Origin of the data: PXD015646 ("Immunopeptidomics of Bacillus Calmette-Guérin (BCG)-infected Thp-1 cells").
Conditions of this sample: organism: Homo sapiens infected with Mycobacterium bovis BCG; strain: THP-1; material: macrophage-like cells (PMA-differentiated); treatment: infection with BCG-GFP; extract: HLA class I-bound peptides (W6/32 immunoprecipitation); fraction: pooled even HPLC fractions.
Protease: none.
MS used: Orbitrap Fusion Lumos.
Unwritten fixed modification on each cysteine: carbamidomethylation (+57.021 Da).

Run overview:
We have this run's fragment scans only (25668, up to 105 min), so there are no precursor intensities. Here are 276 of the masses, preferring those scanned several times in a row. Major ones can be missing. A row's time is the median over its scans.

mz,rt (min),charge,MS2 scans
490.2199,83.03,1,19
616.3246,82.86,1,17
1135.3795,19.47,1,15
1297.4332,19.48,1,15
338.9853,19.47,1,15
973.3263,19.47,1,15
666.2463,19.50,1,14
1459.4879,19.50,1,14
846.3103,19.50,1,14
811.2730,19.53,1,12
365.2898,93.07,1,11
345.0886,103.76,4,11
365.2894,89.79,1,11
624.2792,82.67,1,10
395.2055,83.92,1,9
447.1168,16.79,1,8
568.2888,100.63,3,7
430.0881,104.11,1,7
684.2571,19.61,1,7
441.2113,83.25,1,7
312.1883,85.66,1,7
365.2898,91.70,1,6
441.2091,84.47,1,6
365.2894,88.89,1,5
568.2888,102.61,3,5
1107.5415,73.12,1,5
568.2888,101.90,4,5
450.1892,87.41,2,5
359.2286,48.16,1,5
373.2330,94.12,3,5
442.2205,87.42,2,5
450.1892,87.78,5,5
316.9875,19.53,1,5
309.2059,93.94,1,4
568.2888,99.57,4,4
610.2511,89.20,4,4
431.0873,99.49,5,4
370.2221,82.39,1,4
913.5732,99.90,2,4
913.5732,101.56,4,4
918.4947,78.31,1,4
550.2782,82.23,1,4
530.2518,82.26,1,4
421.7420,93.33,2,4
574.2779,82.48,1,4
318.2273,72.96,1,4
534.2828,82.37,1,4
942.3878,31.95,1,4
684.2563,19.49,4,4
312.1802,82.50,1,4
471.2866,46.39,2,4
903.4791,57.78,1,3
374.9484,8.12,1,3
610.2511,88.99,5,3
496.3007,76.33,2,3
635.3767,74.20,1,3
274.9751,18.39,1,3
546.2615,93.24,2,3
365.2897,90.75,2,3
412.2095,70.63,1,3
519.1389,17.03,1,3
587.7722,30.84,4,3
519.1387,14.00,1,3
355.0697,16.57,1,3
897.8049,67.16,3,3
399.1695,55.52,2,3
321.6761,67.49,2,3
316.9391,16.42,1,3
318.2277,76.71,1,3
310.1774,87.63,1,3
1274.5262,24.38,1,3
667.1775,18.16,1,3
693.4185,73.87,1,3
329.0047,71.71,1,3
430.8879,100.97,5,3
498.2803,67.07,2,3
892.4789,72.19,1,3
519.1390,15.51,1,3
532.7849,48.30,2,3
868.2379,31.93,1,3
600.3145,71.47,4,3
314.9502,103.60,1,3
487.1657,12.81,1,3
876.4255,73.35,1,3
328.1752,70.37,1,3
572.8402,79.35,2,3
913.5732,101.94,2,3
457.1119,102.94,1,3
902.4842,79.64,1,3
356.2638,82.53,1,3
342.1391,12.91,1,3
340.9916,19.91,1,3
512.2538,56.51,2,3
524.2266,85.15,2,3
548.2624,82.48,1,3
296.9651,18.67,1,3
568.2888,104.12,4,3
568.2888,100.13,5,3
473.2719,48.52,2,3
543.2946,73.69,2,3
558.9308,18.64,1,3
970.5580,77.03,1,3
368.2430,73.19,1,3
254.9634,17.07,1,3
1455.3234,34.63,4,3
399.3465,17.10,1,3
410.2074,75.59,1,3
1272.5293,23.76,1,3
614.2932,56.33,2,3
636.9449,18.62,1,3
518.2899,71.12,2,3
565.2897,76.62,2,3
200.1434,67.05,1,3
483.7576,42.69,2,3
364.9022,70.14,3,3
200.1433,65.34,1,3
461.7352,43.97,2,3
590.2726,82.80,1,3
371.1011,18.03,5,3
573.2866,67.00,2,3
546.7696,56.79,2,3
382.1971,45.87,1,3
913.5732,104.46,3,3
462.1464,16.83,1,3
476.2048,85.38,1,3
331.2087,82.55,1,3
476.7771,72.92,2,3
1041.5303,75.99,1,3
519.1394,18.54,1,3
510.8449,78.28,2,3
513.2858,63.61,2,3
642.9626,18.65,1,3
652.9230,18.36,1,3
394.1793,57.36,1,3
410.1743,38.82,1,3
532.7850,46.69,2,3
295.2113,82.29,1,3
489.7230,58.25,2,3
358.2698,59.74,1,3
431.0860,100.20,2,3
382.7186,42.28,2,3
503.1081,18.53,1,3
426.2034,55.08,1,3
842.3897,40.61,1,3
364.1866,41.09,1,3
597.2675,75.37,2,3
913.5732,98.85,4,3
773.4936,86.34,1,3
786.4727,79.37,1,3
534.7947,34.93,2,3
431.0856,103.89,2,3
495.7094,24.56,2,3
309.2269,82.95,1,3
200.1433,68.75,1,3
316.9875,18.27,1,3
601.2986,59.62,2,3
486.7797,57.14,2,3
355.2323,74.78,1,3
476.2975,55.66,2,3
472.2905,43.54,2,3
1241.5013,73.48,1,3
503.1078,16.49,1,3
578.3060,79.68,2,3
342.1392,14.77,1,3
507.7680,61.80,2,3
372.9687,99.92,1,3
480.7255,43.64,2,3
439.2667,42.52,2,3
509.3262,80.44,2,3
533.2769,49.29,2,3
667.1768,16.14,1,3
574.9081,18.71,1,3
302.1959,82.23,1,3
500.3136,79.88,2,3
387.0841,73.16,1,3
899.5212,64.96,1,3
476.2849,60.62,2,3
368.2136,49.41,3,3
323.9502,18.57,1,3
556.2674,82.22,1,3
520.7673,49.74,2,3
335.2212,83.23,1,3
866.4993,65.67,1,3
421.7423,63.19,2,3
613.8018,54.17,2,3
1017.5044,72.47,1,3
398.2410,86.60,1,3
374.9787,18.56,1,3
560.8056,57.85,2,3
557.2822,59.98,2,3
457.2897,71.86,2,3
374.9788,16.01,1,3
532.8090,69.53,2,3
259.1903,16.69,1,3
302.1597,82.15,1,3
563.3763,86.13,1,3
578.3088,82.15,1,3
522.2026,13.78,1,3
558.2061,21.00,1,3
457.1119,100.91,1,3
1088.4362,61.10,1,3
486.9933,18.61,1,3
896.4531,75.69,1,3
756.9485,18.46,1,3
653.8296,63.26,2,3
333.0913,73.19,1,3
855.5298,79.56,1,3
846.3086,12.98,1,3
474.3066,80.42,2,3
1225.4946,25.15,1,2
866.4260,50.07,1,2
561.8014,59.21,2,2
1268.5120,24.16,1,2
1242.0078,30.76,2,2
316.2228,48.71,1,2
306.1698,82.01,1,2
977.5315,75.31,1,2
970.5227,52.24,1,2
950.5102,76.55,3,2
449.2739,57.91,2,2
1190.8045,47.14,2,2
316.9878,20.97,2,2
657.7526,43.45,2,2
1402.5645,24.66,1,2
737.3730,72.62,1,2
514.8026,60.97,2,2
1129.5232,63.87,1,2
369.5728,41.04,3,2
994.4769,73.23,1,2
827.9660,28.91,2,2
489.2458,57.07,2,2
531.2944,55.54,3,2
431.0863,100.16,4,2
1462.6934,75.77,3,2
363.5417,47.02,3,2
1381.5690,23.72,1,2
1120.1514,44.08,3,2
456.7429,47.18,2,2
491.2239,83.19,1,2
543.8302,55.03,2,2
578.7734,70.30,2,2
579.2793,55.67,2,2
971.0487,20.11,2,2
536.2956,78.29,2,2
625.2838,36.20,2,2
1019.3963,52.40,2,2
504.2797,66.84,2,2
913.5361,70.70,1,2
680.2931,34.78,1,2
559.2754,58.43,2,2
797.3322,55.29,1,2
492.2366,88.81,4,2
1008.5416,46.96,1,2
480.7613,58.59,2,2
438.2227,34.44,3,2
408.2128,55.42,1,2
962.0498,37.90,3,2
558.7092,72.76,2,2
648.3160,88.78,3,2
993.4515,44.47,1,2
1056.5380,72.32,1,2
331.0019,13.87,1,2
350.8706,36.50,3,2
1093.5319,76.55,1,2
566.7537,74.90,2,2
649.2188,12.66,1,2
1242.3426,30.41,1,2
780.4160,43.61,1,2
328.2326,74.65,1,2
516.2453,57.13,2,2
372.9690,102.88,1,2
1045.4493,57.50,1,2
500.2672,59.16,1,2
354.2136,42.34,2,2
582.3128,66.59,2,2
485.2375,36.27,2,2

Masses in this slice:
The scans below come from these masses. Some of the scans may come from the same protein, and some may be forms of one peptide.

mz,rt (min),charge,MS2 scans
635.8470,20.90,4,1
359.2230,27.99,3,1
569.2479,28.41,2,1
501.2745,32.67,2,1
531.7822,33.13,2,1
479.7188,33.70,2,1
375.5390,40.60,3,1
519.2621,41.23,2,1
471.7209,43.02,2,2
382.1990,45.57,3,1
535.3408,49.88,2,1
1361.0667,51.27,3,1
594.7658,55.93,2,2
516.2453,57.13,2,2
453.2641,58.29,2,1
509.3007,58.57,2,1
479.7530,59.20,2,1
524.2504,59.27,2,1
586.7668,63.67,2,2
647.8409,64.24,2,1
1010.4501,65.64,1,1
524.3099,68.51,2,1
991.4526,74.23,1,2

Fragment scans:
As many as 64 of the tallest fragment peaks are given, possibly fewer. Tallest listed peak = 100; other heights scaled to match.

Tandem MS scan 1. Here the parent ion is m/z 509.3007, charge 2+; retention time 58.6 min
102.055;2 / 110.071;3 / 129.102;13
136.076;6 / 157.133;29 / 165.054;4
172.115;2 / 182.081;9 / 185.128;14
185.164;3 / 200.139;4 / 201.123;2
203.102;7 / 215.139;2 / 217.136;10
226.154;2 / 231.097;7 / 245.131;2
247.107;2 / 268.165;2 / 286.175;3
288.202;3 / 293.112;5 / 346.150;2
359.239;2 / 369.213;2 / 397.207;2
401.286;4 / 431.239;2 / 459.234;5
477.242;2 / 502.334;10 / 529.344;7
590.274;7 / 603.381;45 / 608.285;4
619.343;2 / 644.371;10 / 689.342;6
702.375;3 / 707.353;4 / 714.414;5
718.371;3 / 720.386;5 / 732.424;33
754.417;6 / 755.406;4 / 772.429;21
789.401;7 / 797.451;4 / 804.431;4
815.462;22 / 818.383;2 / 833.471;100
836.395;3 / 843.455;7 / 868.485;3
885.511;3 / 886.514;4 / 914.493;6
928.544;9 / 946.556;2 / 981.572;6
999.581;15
Top hit: ALTETTLRL
Match confidence: 0.99
Protein: Protein phosphatase 1 regulatory subunit 12C (PPP1R12C, Q9BZL4, Homo sapiens)
Fragment ions: 833.471 (y7); 603.381 (y5); 732.424 (y6); 157.133 (a2); 815.462 (y7-H2O); 185.128 (b2); 502.334 (y4); 928.544 (y8-H2O); 203.102 (int TT); 231.097 (int TE); 714.414 (y6-H2O); 401.286 (y3); 286.175 (b3); 288.202 (y2); 868.485 (b8-H2O); 946.556 (y8); 268.165 (b3-H2O); 397.207 (b4-H2O); 215.139 (int LT); 102.055 (imm. E)

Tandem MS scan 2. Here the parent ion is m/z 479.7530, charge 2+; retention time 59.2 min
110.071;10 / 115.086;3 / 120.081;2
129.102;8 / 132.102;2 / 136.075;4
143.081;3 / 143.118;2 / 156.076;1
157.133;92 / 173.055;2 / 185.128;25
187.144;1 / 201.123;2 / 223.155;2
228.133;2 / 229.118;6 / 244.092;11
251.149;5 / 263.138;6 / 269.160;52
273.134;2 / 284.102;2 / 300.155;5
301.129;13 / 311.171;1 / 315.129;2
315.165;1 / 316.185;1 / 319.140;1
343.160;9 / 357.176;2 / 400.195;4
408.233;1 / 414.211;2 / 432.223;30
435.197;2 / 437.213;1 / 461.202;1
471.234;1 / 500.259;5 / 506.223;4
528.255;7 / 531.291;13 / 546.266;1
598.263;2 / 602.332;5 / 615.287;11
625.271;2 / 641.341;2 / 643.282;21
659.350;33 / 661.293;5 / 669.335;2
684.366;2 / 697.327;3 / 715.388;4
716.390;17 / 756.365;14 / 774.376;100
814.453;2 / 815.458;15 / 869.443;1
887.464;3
Top hit: ALDGAVYHL
Match confidence: 0.99
Protein: GPI alpha-1,2-mannosyltransferase 4 (PIGZ, Q86VD9, Homo sapiens)
Fragment ions: 774.376 (y7); 157.133 (a2); 269.160 (y2); 659.350 (y6); 432.223 (y3); 185.128 (b2); 756.365 (y7-H2O); 301.129 (int YH); 531.291 (y4); 244.092 (int DGA); 110.071 (imm. H); 343.160 (int DGAV); 263.138 (int VY); 229.118 (int LD); 602.332 (y5); 300.155 (b3); 251.149 (y2-H2O); 400.195 (int VYH); 136.075 (imm. Y); 887.464 (y8); 273.134 (int YH-CO); 201.123 (int LD-CO); 173.055 (int DG); 228.133 (int GAV); 132.102 (y1); 414.211 (y3-H2O); 357.176 (b4); 869.443 (y8-H2O); 471.234 (prec-NH3++)

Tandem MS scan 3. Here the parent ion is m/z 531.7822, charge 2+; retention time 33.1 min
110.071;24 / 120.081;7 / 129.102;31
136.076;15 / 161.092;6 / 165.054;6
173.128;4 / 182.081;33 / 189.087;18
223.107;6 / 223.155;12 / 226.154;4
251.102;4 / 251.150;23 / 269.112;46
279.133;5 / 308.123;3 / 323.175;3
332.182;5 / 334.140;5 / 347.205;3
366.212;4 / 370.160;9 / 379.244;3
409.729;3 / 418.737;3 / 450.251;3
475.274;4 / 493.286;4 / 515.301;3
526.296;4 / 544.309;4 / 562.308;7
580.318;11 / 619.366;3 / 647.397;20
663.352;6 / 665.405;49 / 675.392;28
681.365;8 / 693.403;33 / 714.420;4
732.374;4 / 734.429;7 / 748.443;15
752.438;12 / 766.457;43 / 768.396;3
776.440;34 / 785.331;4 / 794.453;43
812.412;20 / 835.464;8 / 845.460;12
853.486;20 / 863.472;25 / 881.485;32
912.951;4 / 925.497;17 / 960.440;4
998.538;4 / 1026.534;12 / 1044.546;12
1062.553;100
Top hit: HLKNSITSY
Match confidence: 0.99
Protein: Metal-response element-binding transcription factor 2 (MTF2, Q9Y483, Homo sapiens)
Fragment ions: 1062.553 (prec); 665.405 (a6); 269.112 (y2); 766.457 (a7); 794.453 (b7); 776.440 (b7-H2O); 693.403 (b6); 182.081 (y1); 881.485 (b8); 675.392 (b6-H2O); 863.472 (b8-H2O); 110.071 (imm. H); 251.150 (b2); 853.486 (a8); 812.412 (y7); 189.087 (int TS); 925.497 (y8); 136.076 (imm. Y); 223.155 (a2); 580.318 (b5); 370.160 (y3); 562.308 (b5-H2O); 161.092 (int TS-CO); 251.102 (y2-H2O); 493.286 (b4); 475.274 (b4-H2O); 347.205 (b6++); 379.244 (b3)

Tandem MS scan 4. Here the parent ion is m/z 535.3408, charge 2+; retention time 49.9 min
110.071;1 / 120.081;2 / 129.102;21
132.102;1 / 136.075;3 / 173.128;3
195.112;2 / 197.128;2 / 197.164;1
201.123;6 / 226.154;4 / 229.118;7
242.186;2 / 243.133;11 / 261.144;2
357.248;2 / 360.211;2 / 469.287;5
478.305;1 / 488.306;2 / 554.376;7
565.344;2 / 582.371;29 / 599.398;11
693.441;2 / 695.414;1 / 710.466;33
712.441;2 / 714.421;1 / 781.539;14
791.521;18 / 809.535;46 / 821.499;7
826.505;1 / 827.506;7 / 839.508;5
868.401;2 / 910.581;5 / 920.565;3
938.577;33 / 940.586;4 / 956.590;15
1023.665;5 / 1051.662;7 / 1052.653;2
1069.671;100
Top hit: RLAQLKVEL
Match confidence: 0.85
Other possibilities: QRIALKVEL [0.15]
Another sequence also explains some of the peaks.
Protein: Protein phosphatase 1 regulatory subunit 12C (PPP1R12C, Q9BZL4, Homo sapiens)
Fragment ions for the first candidate: 1069.671 (prec); 809.535 (b7); 710.466 (b6); 938.577 (b8); 582.371 (b5); 791.521 (b7-H2O); 781.539 (a7); 243.133 (y2-H2O); 229.118 (int VE); 554.376 (a5); 201.123 (int VE-CO); 910.581 (a8); 469.287 (b4); 920.565 (b8-H2O); 261.144 (y2); 693.441 (b6-NH3); 565.344 (b5-NH3); 242.186 (int LK); 488.306 (y4); 360.211 (y3); 132.102 (y1)

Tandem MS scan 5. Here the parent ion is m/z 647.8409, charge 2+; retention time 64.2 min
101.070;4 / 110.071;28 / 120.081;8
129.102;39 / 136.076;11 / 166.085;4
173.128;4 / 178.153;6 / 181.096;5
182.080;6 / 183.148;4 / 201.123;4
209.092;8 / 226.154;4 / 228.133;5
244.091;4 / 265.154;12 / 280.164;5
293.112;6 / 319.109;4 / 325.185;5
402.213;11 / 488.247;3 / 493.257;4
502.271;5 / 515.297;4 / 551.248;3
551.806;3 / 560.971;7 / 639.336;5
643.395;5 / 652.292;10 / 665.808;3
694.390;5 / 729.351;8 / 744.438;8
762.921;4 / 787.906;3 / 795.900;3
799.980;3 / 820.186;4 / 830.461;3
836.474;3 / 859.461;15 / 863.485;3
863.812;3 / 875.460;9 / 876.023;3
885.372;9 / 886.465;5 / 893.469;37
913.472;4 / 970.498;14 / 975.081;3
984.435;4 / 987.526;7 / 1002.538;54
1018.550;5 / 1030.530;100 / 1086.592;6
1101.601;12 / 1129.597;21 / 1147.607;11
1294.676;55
Top hit: [-17.0265]-QPVQDTKLHVF
Match confidence: 0.99
Protein: Rab9 effector protein with kelch motifs (RABEPK, Q7Z6M1, Homo sapiens)
Fragment ions: 1030.530 (b9); 1294.676 (prec); 1002.538 (a9); 893.469 (b8); 110.071 (imm. H); 1129.597 (b10); 859.461 (y7); 970.498 (y8-NH3); 1101.601 (a10); 265.154 (y2); 402.213 (y3); 652.292 (b6); 875.460 (b8-H2O); 744.438 (y6); 209.092 (b2); 120.081 (imm. F); 987.526 (y8); 1086.592 (y9); 280.164 (a3); 228.133 (int VQ); 181.096 (a2); 643.395 (y5); 325.185 (int PVQ); 244.091 (int QD); 515.297 (y4); 166.085 (y1); 101.070 (imm. Q); 551.248 (b5)

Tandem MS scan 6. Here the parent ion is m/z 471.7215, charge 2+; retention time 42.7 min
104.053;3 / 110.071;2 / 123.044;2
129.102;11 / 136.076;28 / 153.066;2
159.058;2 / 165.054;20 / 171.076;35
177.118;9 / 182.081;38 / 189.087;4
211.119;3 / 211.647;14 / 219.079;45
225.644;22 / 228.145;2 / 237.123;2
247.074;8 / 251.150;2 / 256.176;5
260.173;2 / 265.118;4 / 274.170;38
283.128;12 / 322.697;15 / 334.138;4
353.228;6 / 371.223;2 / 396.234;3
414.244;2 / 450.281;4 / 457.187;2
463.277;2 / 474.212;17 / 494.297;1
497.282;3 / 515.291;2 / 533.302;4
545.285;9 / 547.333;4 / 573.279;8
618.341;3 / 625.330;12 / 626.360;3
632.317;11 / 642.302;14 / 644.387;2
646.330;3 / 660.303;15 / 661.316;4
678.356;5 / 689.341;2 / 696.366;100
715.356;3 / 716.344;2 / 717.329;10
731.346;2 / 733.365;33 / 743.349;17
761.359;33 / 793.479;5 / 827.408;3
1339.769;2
Top hit: DMARVSTY
Match confidence: 0.99
Protein: Equilibrative nucleobase transporter 1 (SLC43A3, Q8NBI5, Homo sapiens)
Fragment ions: 696.366 (y6); 219.079 (a2); 182.081 (y1); 171.076 (int ST-H2O); 761.359 (b7); 733.365 (a7); 136.076 (imm. Y); 743.349 (b7-H2O); 474.212 (b4); 642.302 (b6-H2O); 625.330 (y5); 283.128 (y2); 545.285 (a5); 573.279 (b5); 247.074 (b2); 678.356 (y6-H2O); 265.118 (y2-H2O); 189.087 (int ST); 104.053 (imm. M); 827.408 (y7); 457.187 (b4-NH3); 414.244 (int ARVS); 228.145 (int AR)
Likely co-fragmented peptide: RVPPPPPIA, 2+, precursor 472.29. Ions: 256.176 (b2); 353.228 (b3); 450.281 (b4); 494.297 (y5); 547.333 (b5); 644.387 (b6)

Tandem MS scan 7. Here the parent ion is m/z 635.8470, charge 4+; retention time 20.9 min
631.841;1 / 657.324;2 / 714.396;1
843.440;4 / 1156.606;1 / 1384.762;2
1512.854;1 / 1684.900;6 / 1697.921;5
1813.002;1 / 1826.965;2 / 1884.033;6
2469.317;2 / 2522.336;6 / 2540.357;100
Top hit: RKAEGDAKGDKAKVKDEPQRRSA
Match confidence: 0.90
Protein: Non-histone chromosomal protein HMG-17 (HMGN2, P05204, Homo sapiens)
Fragment ions: 2540.357 (prec); 1884.033 (y17); 1684.900 (y15); 1697.921 (b16); 843.440 (y7); 657.324 (b6); 1826.965 (b17); 1384.762 (y12); 1512.854 (y13); 714.396 (y6); 1156.606 (b11); 1813.002 (y16)

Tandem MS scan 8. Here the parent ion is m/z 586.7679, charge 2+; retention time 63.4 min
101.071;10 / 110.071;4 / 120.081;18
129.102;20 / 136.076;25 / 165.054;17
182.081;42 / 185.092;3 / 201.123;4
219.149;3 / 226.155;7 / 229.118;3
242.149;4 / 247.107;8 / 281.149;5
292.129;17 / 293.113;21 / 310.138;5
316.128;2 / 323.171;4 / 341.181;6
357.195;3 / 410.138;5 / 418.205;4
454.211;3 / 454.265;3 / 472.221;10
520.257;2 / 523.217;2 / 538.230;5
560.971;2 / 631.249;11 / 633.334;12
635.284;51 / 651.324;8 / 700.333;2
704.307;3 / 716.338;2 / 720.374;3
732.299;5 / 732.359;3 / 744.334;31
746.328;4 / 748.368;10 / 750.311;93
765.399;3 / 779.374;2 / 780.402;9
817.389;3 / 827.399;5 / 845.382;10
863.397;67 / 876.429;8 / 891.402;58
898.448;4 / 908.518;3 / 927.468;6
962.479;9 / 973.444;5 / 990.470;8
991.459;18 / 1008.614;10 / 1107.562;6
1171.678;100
Top hit: DPKMYDLQY
Match confidence: 0.99
Protein: E3 SUMO-protein ligase CBX4 (CBX4, O00257, Homo sapiens)
Fragment ions: 750.311 (b6); 863.397 (b7); 635.284 (b5); 182.081 (y1); 136.076 (imm. Y); 293.113 (y2-NH3); 991.459 (b8); 292.129 (y2-H2O); 748.368 (int PKMYDL); 101.071 (imm. Q); 472.221 (b4); 845.382 (b7-H2O); 226.155 (int PK); 341.181 (b3); 310.138 (y2); 410.138 (int MYD); 732.299 (b6-H2O); 973.444 (b8-H2O); 538.230 (int KMYD); 201.123 (int DL-CO); 242.149 (int LQ); 323.171 (b3-H2O); 229.118 (int DL); 185.092 (a2); 357.195 (int PKM); 454.211 (b4-H2O); 523.217 (int MYDL); 520.257 (int PKMY)

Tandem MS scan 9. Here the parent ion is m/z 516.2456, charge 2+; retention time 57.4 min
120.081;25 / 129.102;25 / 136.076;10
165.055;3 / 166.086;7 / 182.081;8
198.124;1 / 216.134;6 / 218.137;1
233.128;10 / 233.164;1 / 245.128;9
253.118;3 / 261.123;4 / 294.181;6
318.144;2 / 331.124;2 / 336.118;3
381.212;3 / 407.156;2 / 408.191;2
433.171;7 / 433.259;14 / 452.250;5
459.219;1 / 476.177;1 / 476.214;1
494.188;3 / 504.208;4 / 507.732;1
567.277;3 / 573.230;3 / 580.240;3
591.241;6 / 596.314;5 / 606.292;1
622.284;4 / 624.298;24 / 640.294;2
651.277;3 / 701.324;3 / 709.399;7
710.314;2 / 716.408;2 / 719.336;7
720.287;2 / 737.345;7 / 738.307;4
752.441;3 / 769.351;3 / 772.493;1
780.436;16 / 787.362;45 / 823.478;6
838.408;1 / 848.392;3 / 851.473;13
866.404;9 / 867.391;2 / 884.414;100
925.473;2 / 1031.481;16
Top hit: FPYGDASKF
Match confidence: 0.99
Protein: Neuron-specific calcium-binding protein hippocalcin (HPCA, P84074, Homo sapiens) (or a close relative)
Fragment ions: 884.414 (y8); 787.362 (y7); 120.081 (imm. F); 624.298 (y6); 1031.481 (prec); 136.076 (imm. Y); 233.128 (int PY-CO); 866.404 (b8); 245.128 (b2); 433.171 (int PYGD); 166.086 (y1); 591.241 (int PYGDAS); 294.181 (y2); 216.134 (int SK); 452.250 (y4); 261.123 (int PY); 504.208 (int PYGDA); 738.307 (b7); 381.212 (y3); 848.392 (b8-H2O); 567.277 (y5); 769.351 (y7-H2O); 580.240 (b5); 336.118 (int YGD); 651.277 (b6); 710.314 (a7); 331.124 (int GDAS); 867.391 (y8-NH3); 318.144 (int PYG); 408.191 (b3); 407.156 (int YGDA); 198.124 (int SK-H2O); 606.292 (y6-H2O); 838.408 (a8); 507.732 (prec-NH3++)

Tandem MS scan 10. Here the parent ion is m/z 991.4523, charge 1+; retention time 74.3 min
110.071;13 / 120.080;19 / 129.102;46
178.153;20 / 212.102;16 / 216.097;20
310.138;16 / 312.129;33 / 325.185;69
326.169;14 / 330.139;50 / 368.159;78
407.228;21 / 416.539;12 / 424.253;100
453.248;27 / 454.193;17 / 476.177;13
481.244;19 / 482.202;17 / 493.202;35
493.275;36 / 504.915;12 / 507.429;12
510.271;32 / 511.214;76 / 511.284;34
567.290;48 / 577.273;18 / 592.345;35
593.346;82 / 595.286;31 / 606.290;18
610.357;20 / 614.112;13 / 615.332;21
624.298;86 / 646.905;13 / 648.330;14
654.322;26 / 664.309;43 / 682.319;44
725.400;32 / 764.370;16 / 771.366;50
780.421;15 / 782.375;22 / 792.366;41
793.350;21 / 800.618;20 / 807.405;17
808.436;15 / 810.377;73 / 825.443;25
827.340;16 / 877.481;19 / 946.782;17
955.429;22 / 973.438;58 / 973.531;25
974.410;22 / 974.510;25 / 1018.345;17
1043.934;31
Top hit: YGFLGGSQY
Match confidence: 0.99
Protein: TBC1 domain family member 10B (TBC1D10B, Q4KMP7, Homo sapiens)
Fragment ions: 624.298 (y6); 368.159 (b3); 511.214 (y5); 810.377 (b8); 973.438 (prec-H2O); 771.366 (y7); 330.139 (int GGSQ); 567.290 (a6); 682.319 (b7); 664.309 (b7-H2O); 792.366 (b8-H2O); 493.202 (y5-H2O); 595.286 (b6); 453.248 (a4); 654.322 (a7); 793.350 (b8-NH3); 481.244 (b4); 120.080 (imm. F); 577.273 (b6-H2O); 606.290 (y6-H2O); 454.193 (y4); 310.138 (y2)

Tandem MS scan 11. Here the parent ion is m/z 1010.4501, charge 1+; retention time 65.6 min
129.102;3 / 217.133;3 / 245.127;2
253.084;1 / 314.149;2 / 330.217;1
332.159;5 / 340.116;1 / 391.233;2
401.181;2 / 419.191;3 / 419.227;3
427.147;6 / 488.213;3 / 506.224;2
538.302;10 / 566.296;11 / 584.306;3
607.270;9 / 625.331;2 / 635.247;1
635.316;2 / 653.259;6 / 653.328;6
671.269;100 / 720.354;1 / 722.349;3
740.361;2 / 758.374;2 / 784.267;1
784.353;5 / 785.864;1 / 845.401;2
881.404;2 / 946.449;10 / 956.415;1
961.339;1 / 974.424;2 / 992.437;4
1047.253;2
Top hit: EPIPFSSSM[+15.9949]
Match confidence: 0.99
Protein: OCIA domain-containing protein 1 (OCIAD1, Q9NX40, Homo sapiens)
Fragment ions: 671.269 (y6); 566.296 (b5-H2O); 946.449 (prec-CH4SO); 607.270 (y6-CH4SO); 427.147 (y4); 653.328 (b6-H2O); 653.259 (y6-H2O); 784.353 (y7); 332.159 (int PFS); 992.437 (prec-H2O); 217.133 (int PF-CO); 584.306 (b5); 419.227 (b4-H2O); 419.191 (int PFSS); 845.401 (b8); 881.404 (y8); 314.149 (int PFS-H2O); 758.374 (b7); 740.361 (b7-H2O); 506.224 (int PFSSS); 245.127 (int PF); 253.084 (y2); 340.116 (y3); 720.354 (y7-CH4SO)

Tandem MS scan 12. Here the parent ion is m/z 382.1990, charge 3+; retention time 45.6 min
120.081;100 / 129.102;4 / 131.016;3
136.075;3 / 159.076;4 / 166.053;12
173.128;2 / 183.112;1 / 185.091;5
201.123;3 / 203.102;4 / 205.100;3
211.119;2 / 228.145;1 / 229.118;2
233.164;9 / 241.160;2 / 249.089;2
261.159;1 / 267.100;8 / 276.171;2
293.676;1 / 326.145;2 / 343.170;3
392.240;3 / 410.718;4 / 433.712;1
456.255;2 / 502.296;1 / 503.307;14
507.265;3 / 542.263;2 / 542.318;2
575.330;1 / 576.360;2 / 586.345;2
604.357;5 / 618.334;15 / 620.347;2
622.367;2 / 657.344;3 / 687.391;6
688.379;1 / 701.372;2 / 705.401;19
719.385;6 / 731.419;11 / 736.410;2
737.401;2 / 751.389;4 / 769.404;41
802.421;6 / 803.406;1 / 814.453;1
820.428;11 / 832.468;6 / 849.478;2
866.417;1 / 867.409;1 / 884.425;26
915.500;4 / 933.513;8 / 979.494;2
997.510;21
Top hit: FLDARFKTM[+15.9949]
Match confidence: 0.99
Protein: Leucyl-cystinyl aminopeptidase (LNPEP, Q9UIQ6, Homo sapiens)
Fragment ions: 120.081 (imm. F); 769.404 (y6); 884.425 (y7); 997.510 (y8); 705.401 (y6-CH4SO); 503.307 (int ARFK); 166.053 (y1); 820.428 (y7-CH4SO); 233.164 (a2); 933.513 (y8-CH4SO); 267.100 (y2); 203.102 (y2-CH4SO); 751.389 (y6-H2O); 201.123 (int LD-CO); 343.170 (int DAR); 542.263 (y4); 229.118 (int LD); 249.089 (y2-H2O); 456.255 (int LDAR); 276.171 (int FK); 979.494 (y8-H2O); 866.417 (y7-H2O); 433.712 (y7-H2O++); 228.145 (int AR); 261.159 (b2)

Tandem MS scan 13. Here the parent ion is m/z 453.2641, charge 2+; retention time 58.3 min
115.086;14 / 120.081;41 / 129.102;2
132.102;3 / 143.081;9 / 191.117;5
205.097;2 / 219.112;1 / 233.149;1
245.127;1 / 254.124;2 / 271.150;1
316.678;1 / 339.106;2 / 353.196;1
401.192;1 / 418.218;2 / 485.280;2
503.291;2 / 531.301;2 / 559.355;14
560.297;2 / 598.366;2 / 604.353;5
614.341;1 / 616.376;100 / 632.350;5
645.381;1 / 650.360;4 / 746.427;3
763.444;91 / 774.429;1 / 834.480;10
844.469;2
Top hit: AAFGLARSL
Match confidence: 0.70
Other possibilities: AAFIQRLS [0.30]
Another sequence also explains some of the peaks.
Protein: Serine/threonine-protein kinase PknG (DQP57_03720, A0A329MFJ9, Mycobacterium colombiense), if the peptide is right
Fragment ions for the first candidate: 616.376 (y6); 763.444 (y7); 120.081 (imm. F); 559.355 (y5); 115.086 (a2); 834.480 (y8); 143.081 (b2); 191.117 (int AF-CO); 132.102 (y1); 746.427 (a8); 598.366 (y6-H2O); 205.097 (int FG); 774.429 (b8); 219.112 (int AF)

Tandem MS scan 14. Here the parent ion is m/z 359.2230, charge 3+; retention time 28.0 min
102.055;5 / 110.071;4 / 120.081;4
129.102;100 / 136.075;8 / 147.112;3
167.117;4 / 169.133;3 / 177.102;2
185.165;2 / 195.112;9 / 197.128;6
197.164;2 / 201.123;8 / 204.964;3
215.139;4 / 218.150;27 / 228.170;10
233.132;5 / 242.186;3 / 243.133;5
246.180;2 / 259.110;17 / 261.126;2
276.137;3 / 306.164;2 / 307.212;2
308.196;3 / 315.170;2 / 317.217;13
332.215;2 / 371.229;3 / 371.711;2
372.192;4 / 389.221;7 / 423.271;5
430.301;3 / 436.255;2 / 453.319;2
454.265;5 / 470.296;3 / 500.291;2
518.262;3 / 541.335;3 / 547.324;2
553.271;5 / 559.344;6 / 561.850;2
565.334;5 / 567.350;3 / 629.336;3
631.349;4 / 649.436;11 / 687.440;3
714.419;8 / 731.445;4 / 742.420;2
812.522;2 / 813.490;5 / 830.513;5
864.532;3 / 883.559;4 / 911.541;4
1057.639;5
Top hit: KM[+15.9949]LKEIVKA
Match confidence: 0.99
Protein: Probable ATP-dependent RNA helicase DDX27 (DDX27, Q96GQ7, Homo sapiens)
Fragment ions: 218.150 (y2); 259.110 (b2-NH3); 317.217 (y3); 195.112 (b3++); 201.123 (y2-NH3); 389.221 (b3); 559.344 (y5); 102.055 (imm. E); 372.192 (b3-NH3); 883.559 (y8-CH4SO); 518.262 (int M[+15.9949]LKE); 430.301 (y4); 276.137 (b2); 371.229 (int LKE); 687.440 (y6); 541.335 (y5-H2O); 629.336 (b5-NH3); 470.296 (int KEIV); 315.170 (b5-NH3++); 371.711 (b6-NH3++); 453.319 (b4-CH4SO); 742.420 (b6-NH3); 500.291 (b4-NH3)

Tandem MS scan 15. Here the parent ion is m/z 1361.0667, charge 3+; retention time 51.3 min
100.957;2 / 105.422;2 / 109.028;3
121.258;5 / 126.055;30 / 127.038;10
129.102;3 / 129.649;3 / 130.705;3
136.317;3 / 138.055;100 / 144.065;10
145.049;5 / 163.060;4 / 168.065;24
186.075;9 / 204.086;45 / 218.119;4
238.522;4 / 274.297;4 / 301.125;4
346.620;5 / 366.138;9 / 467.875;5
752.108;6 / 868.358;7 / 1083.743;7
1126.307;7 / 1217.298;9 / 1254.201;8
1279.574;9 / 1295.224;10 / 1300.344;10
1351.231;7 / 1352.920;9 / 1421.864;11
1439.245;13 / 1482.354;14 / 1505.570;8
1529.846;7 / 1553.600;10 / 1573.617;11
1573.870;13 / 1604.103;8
Top hit: unknown

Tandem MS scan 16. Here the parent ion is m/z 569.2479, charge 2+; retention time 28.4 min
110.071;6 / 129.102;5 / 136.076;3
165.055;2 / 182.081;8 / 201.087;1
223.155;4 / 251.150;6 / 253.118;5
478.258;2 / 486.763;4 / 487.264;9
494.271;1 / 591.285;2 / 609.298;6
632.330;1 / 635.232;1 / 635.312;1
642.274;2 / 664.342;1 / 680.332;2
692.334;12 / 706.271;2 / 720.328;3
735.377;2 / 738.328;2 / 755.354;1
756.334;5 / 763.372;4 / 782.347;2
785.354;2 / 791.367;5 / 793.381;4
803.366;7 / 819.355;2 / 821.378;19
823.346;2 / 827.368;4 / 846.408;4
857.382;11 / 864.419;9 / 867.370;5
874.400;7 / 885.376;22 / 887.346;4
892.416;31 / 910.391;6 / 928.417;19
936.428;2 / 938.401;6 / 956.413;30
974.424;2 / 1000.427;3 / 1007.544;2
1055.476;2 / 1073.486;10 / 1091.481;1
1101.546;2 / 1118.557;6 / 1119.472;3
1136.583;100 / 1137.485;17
Top hit: HLKDDM[+15.9949]EAY
Match confidence: 0.99
Protein: TBC1 domain family member 2A (TBC1D2, Q9BYX2, Homo sapiens)
Fragment ions: 892.416 (b8-CH4SO); 956.413 (b8); 885.376 (b7); 821.378 (b7-CH4SO); 928.417 (a8); 1137.485 (prec); 692.334 (b6-CH4SO); 857.382 (a7); 182.081 (y1); 110.071 (imm. H); 938.401 (b8-H2O); 251.150 (b2); 609.298 (b5); 756.334 (b6); 867.370 (b7-H2O); 253.118 (y2); 223.155 (a2); 887.346 (y7); 1000.427 (y8); 136.076 (imm. Y); 936.428 (y8-CH4SO); 738.328 (b6-H2O); 823.346 (y7-CH4SO); 591.285 (b5-H2O); 494.271 (b4)

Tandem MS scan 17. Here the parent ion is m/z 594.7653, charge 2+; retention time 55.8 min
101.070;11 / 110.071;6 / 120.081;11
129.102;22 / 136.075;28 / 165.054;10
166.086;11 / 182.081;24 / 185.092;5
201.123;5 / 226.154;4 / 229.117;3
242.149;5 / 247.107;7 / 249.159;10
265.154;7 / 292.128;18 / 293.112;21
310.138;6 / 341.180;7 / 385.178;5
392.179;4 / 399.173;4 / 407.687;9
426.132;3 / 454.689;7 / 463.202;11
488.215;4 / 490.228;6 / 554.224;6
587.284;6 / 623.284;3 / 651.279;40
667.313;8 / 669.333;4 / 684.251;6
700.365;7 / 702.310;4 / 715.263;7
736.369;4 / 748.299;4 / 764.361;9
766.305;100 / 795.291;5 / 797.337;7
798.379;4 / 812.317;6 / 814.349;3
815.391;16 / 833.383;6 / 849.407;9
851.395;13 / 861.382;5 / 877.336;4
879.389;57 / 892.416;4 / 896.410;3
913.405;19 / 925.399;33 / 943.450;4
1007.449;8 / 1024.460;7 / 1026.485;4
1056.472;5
Compared with scan 8, the neutral mass is about 15.99 Da heavier. Recurring here: that scan's b3, y1 and y2. Moved by the same mass: that scan's b4 to 488.215, b5 to 651.279, b6 to 766.305, b7 to 879.389, b8 to 1007.449.
Top hit: DPKM[+15.9949]YDLQY
Match confidence: 0.99
Protein: E3 SUMO-protein ligase CBX4 (CBX4, O00257, Homo sapiens)
Fragment ions: 766.305 (b6); 879.389 (b7); 651.279 (b5); 136.075 (imm. Y); 182.081 (y1); 293.112 (y2-NH3); 292.128 (y2-H2O); 815.391 (b7-CH4SO); 851.395 (a7); 101.070 (imm. Q); 764.361 (int PKM[+15.9949]YDL); 1007.449 (b8); 341.180 (b3); 310.138 (y2); 554.224 (int KM[+15.9949]YD); 587.284 (b5-CH4SO); 861.382 (b7-H2O); 185.092 (a2); 242.149 (int LQ); 201.123 (int DL-CO); 1056.472 (y8-NH3); 943.450 (b8-CH4SO); 748.299 (b6-H2O); 702.310 (b6-CH4SO); 488.215 (b4); 226.154 (int PK); 392.179 (int YDL); 426.132 (int M[+15.9949]YD); 623.284 (a5); 229.117 (int DL)

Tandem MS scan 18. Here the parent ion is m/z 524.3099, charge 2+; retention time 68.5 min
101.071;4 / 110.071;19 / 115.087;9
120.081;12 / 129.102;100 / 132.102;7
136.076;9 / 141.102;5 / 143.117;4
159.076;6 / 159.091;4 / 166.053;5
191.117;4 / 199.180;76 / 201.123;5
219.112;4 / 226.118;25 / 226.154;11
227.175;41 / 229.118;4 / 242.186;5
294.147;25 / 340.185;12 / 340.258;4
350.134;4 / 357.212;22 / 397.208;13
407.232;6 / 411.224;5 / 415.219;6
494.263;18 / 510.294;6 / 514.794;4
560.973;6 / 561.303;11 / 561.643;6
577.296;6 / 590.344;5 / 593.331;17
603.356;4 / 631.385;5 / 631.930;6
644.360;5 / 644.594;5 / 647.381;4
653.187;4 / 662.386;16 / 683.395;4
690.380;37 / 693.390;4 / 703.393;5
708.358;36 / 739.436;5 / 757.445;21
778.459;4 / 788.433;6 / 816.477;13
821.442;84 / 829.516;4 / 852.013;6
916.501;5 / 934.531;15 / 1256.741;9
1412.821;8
Top hit: LLLDVSIKM[+15.9949]
Match confidence: 0.99
Protein: Aryl hydrocarbon receptor repressor (AHRR, A9YTQ3, Homo sapiens)
Fragment ions: 821.442 (y7); 199.180 (a2); 227.175 (b2); 708.358 (y6); 294.147 (y2); 757.445 (y7-CH4SO); 494.263 (y4); 593.331 (y5); 934.531 (y8); 407.232 (y3); 415.219 (int LDVS); 644.360 (y6-CH4SO); 411.224 (y7++); 166.053 (y1); 340.258 (b3)

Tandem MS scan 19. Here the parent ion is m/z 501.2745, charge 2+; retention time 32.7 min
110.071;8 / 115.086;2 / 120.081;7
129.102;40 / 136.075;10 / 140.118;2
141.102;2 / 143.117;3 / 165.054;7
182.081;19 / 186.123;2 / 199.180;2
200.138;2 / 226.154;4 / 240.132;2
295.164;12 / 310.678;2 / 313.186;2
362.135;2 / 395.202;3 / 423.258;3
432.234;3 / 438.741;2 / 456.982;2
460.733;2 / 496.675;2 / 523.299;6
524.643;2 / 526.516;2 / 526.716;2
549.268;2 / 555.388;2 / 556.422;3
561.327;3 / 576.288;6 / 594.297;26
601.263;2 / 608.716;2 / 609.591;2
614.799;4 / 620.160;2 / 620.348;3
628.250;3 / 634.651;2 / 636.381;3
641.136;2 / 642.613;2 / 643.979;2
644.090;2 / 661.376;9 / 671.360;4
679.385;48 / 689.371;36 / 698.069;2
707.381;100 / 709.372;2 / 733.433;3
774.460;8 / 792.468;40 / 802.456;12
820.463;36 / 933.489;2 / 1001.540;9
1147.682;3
Top hit: SPKHGSIIY
Match confidence: 0.98
Protein: Mitochondrial 10-formyltetrahydrofolate dehydrogenase (ALDH1L2, Q3SY69, Homo sapiens)
Fragment ions: 707.381 (b7); 679.385 (a7); 792.468 (a8); 820.463 (b8); 594.297 (b6); 182.081 (y1); 295.164 (y2); 802.456 (b8-H2O); 136.075 (imm. Y); 1001.540 (prec); 110.071 (imm. H); 576.288 (b6-H2O); 226.154 (int PK); 620.348 (int PKHGSI); 432.234 (b4-H2O); 395.202 (int HGSI); 313.186 (b3)

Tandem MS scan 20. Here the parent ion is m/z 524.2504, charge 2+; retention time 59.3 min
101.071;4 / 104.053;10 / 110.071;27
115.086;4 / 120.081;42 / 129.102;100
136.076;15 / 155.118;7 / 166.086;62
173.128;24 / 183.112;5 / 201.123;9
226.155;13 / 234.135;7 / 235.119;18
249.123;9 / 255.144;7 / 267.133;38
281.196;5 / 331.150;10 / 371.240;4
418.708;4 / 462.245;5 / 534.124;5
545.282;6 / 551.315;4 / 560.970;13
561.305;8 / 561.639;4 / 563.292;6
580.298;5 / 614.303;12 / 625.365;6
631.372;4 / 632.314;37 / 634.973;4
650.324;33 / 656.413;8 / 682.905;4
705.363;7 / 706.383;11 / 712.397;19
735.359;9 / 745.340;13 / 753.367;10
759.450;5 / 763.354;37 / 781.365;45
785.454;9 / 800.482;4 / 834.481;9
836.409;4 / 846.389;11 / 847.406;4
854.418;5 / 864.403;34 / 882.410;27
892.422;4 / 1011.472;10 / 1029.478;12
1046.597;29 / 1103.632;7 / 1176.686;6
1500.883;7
Top hit: HPNLTSMTF
Match confidence: 0.99
Protein: Leucyl-cystinyl aminopeptidase (LNPEP, Q9UIQ6, Homo sapiens)
Fragment ions: 166.086 (y1); 781.365 (b7); 120.081 (imm. F); 267.133 (y2); 763.354 (b7-H2O); 632.314 (b6-H2O); 864.403 (b8-H2O); 650.324 (b6); 882.410 (b8); 110.071 (imm. H); 235.119 (b2); 331.150 (b3-H2O); 104.053 (imm. M); 753.367 (a7); 249.123 (y2-H2O); 545.282 (b5-H2O); 563.292 (b5); 462.245 (b4); 854.418 (a8); 892.422 (y8-H2O)

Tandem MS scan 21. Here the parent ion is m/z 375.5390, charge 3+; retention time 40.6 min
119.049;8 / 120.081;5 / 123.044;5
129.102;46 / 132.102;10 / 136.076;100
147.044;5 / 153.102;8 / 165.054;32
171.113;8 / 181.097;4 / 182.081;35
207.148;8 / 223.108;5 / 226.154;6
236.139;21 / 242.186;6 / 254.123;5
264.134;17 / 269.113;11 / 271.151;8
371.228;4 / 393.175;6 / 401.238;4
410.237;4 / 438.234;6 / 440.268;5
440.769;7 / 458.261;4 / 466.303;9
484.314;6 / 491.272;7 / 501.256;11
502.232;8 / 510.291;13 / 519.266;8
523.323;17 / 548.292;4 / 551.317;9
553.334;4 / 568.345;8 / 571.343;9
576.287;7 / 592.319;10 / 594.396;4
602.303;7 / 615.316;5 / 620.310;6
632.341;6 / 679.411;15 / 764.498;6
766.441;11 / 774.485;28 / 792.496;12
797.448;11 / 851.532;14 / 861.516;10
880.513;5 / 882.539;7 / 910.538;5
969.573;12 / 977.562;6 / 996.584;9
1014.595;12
Top hit: M[+15.9949]PKELKLSY
Match confidence: 0.99
Protein: Caspase recruitment domain-containing protein 8 (CARD8, Q9Y2G2, Homo sapiens)
Fragment ions: 136.076 (imm. Y); 182.081 (y1); 679.411 (b6-CH4SO); 510.291 (y4); 792.496 (b7-CH4SO); 269.113 (y2); 551.317 (b5-CH4SO); 502.232 (b4); 438.234 (b4-CH4SO); 484.314 (int ELKL); 977.562 (y8); 880.513 (y7); 615.316 (b5); 181.097 (b2-CH4SO); 371.228 (int KEL)

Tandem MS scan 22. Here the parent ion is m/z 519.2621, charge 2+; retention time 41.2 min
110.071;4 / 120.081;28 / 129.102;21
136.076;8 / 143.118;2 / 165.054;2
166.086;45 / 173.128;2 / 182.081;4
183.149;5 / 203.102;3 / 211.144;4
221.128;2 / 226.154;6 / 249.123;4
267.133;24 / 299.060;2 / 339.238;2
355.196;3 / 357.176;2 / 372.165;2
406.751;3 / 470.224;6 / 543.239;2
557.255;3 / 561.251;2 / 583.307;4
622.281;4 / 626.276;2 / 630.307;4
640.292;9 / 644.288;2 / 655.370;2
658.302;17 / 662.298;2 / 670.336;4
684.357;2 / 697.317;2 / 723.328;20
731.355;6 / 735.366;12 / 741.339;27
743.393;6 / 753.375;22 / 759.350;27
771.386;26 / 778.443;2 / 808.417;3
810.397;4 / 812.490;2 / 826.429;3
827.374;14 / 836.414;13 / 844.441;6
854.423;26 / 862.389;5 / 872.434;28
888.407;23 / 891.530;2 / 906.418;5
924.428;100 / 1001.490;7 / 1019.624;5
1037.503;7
Top hit: IPKEDSTTF
Match confidence: 0.99
Protein: LIM domain only protein 7 (LMO7, Q8WWI1, Homo sapiens)
Fragment ions: 924.428 (y8); 166.086 (y1); 120.081 (imm. F); 872.434 (b8); 854.423 (b8-H2O); 771.386 (b7); 267.133 (y2); 753.375 (b7-H2O); 658.302 (int PKEDST); 827.374 (y7); 226.154 (int PK); 844.441 (a8); 470.224 (int PKED); 743.393 (a7); 906.418 (y8-H2O); 183.149 (a2); 211.144 (b2); 670.336 (b6); 249.123 (y2-H2O); 583.307 (b5); 557.255 (int PKEDS); 355.196 (int PKE); 203.102 (int TT); 339.238 (b3)

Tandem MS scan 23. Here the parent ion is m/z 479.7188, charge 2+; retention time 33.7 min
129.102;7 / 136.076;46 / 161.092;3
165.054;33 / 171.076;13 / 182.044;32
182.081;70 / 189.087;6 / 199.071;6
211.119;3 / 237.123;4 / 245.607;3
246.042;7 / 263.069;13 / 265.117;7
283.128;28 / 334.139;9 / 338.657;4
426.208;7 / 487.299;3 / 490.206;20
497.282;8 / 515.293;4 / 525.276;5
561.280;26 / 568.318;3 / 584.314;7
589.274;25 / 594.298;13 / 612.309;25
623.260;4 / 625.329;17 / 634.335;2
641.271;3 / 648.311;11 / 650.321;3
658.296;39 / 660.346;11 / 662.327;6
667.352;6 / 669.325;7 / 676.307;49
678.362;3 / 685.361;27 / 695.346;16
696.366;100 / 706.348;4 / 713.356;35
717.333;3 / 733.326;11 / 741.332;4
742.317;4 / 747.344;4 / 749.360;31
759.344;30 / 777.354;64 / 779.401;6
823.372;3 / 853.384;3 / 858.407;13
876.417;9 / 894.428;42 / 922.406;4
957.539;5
Compared with scan 6, this peptide measures about 15.99 Da heavier. Recurring here: that scan's y1, y2, y5 and y6. Shifted by that mass: scan 6's b2 to 263.069, b4 to 490.206, b5 to 589.274, b7 to 777.354.
Top hit: DM[+15.9949]ARVSTY
Match confidence: 0.99
Protein: Equilibrative nucleobase transporter 1 (SLC43A3, Q8NBI5, Homo sapiens)
Fragment ions: 696.366 (y6); 182.081 (y1); 777.354 (b7); 676.307 (b6); 136.076 (imm. Y); 658.296 (b6-H2O); 713.356 (b7-CH4SO); 749.360 (a7); 759.344 (b7-H2O); 283.128 (y2); 561.280 (a5); 589.274 (b5); 612.309 (b6-CH4SO); 490.206 (b4); 625.329 (y5); 263.069 (b2); 171.076 (int ST-H2O); 648.311 (a6); 426.208 (b4-CH4SO); 265.117 (y2-H2O); 199.071 (b2-CH4SO); 779.401 (y7-CH4SO); 189.087 (int ST); 525.276 (b5-CH4SO); 338.657 (b6++); 245.607 (b4++); 161.092 (int ST-CO)

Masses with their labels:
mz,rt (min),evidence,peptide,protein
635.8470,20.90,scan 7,RKAEGDAKGDKAKVKDEPQRRSA,HMGN2
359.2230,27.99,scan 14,KM[+15.9949]LKEIVKA,DDX27
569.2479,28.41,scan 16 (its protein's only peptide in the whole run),HLKDDM[+15.9949]EAY,TBC1D2 (rests on one peptide)
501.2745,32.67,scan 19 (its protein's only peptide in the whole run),SPKHGSIIY,ALDH1L2 (rests on one peptide)
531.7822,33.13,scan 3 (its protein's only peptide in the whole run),HLKNSITSY,MTF2 (rests on one peptide)
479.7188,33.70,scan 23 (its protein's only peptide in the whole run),DM[+15.9949]ARVSTY,SLC43A3 (rests on one peptide)
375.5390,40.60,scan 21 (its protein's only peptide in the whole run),M[+15.9949]PKELKLSY,CARD8 (rests on one peptide)
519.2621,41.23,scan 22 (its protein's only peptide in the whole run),IPKEDSTTF,LMO7 (rests on one peptide)
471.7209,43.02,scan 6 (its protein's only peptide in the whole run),DMARVSTY,SLC43A3 (rests on one peptide)
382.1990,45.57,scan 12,FLDARFKTM[+15.9949],LNPEP
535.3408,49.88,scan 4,RLAQLKVEL,PPP1R12C
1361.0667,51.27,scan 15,not assigned,-
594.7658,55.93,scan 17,DPKM[+15.9949]YDLQY,CBX4
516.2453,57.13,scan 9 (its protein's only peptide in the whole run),FPYGDASKF,HPCA (or a close relative) (rests on one peptide)
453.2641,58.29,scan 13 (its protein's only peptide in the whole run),AAFGLARSL (uncertain),"Serine/threonine-protein kinase PknG (A0A329MFJ9), if the peptide is right (rests on one peptide)"
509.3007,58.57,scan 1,ALTETTLRL,PPP1R12C
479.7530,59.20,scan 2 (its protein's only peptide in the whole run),ALDGAVYHL,PIGZ (rests on one peptide)
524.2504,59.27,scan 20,HPNLTSMTF,LNPEP
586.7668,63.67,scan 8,DPKMYDLQY,CBX4
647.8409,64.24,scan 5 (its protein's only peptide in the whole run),[-17.0265]-QPVQDTKLHVF,RABEPK (rests on one peptide)
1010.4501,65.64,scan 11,EPIPFSSSM[+15.9949],OCIAD1
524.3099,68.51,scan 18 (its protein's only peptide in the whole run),LLLDVSIKM[+15.9949],AHRR (rests on one peptide)
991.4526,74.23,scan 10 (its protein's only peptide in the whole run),YGFLGGSQY,TBC1D10B (rests on one peptide)

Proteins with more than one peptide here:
- Scans 1 and 4: 2 peptides of Protein phosphatase 1 regulatory subunit 12C (PPP1R12C, Q9BZL4, Homo sapiens). These scans cover residues 700-715 of its 782 residues.
- Scans 12 and 20: 2 peptides of Leucyl-cystinyl aminopeptidase (LNPEP, Q9UIQ6, Homo sapiens). These scans cover residues 182-190 and 511-519 of its 1025 residues.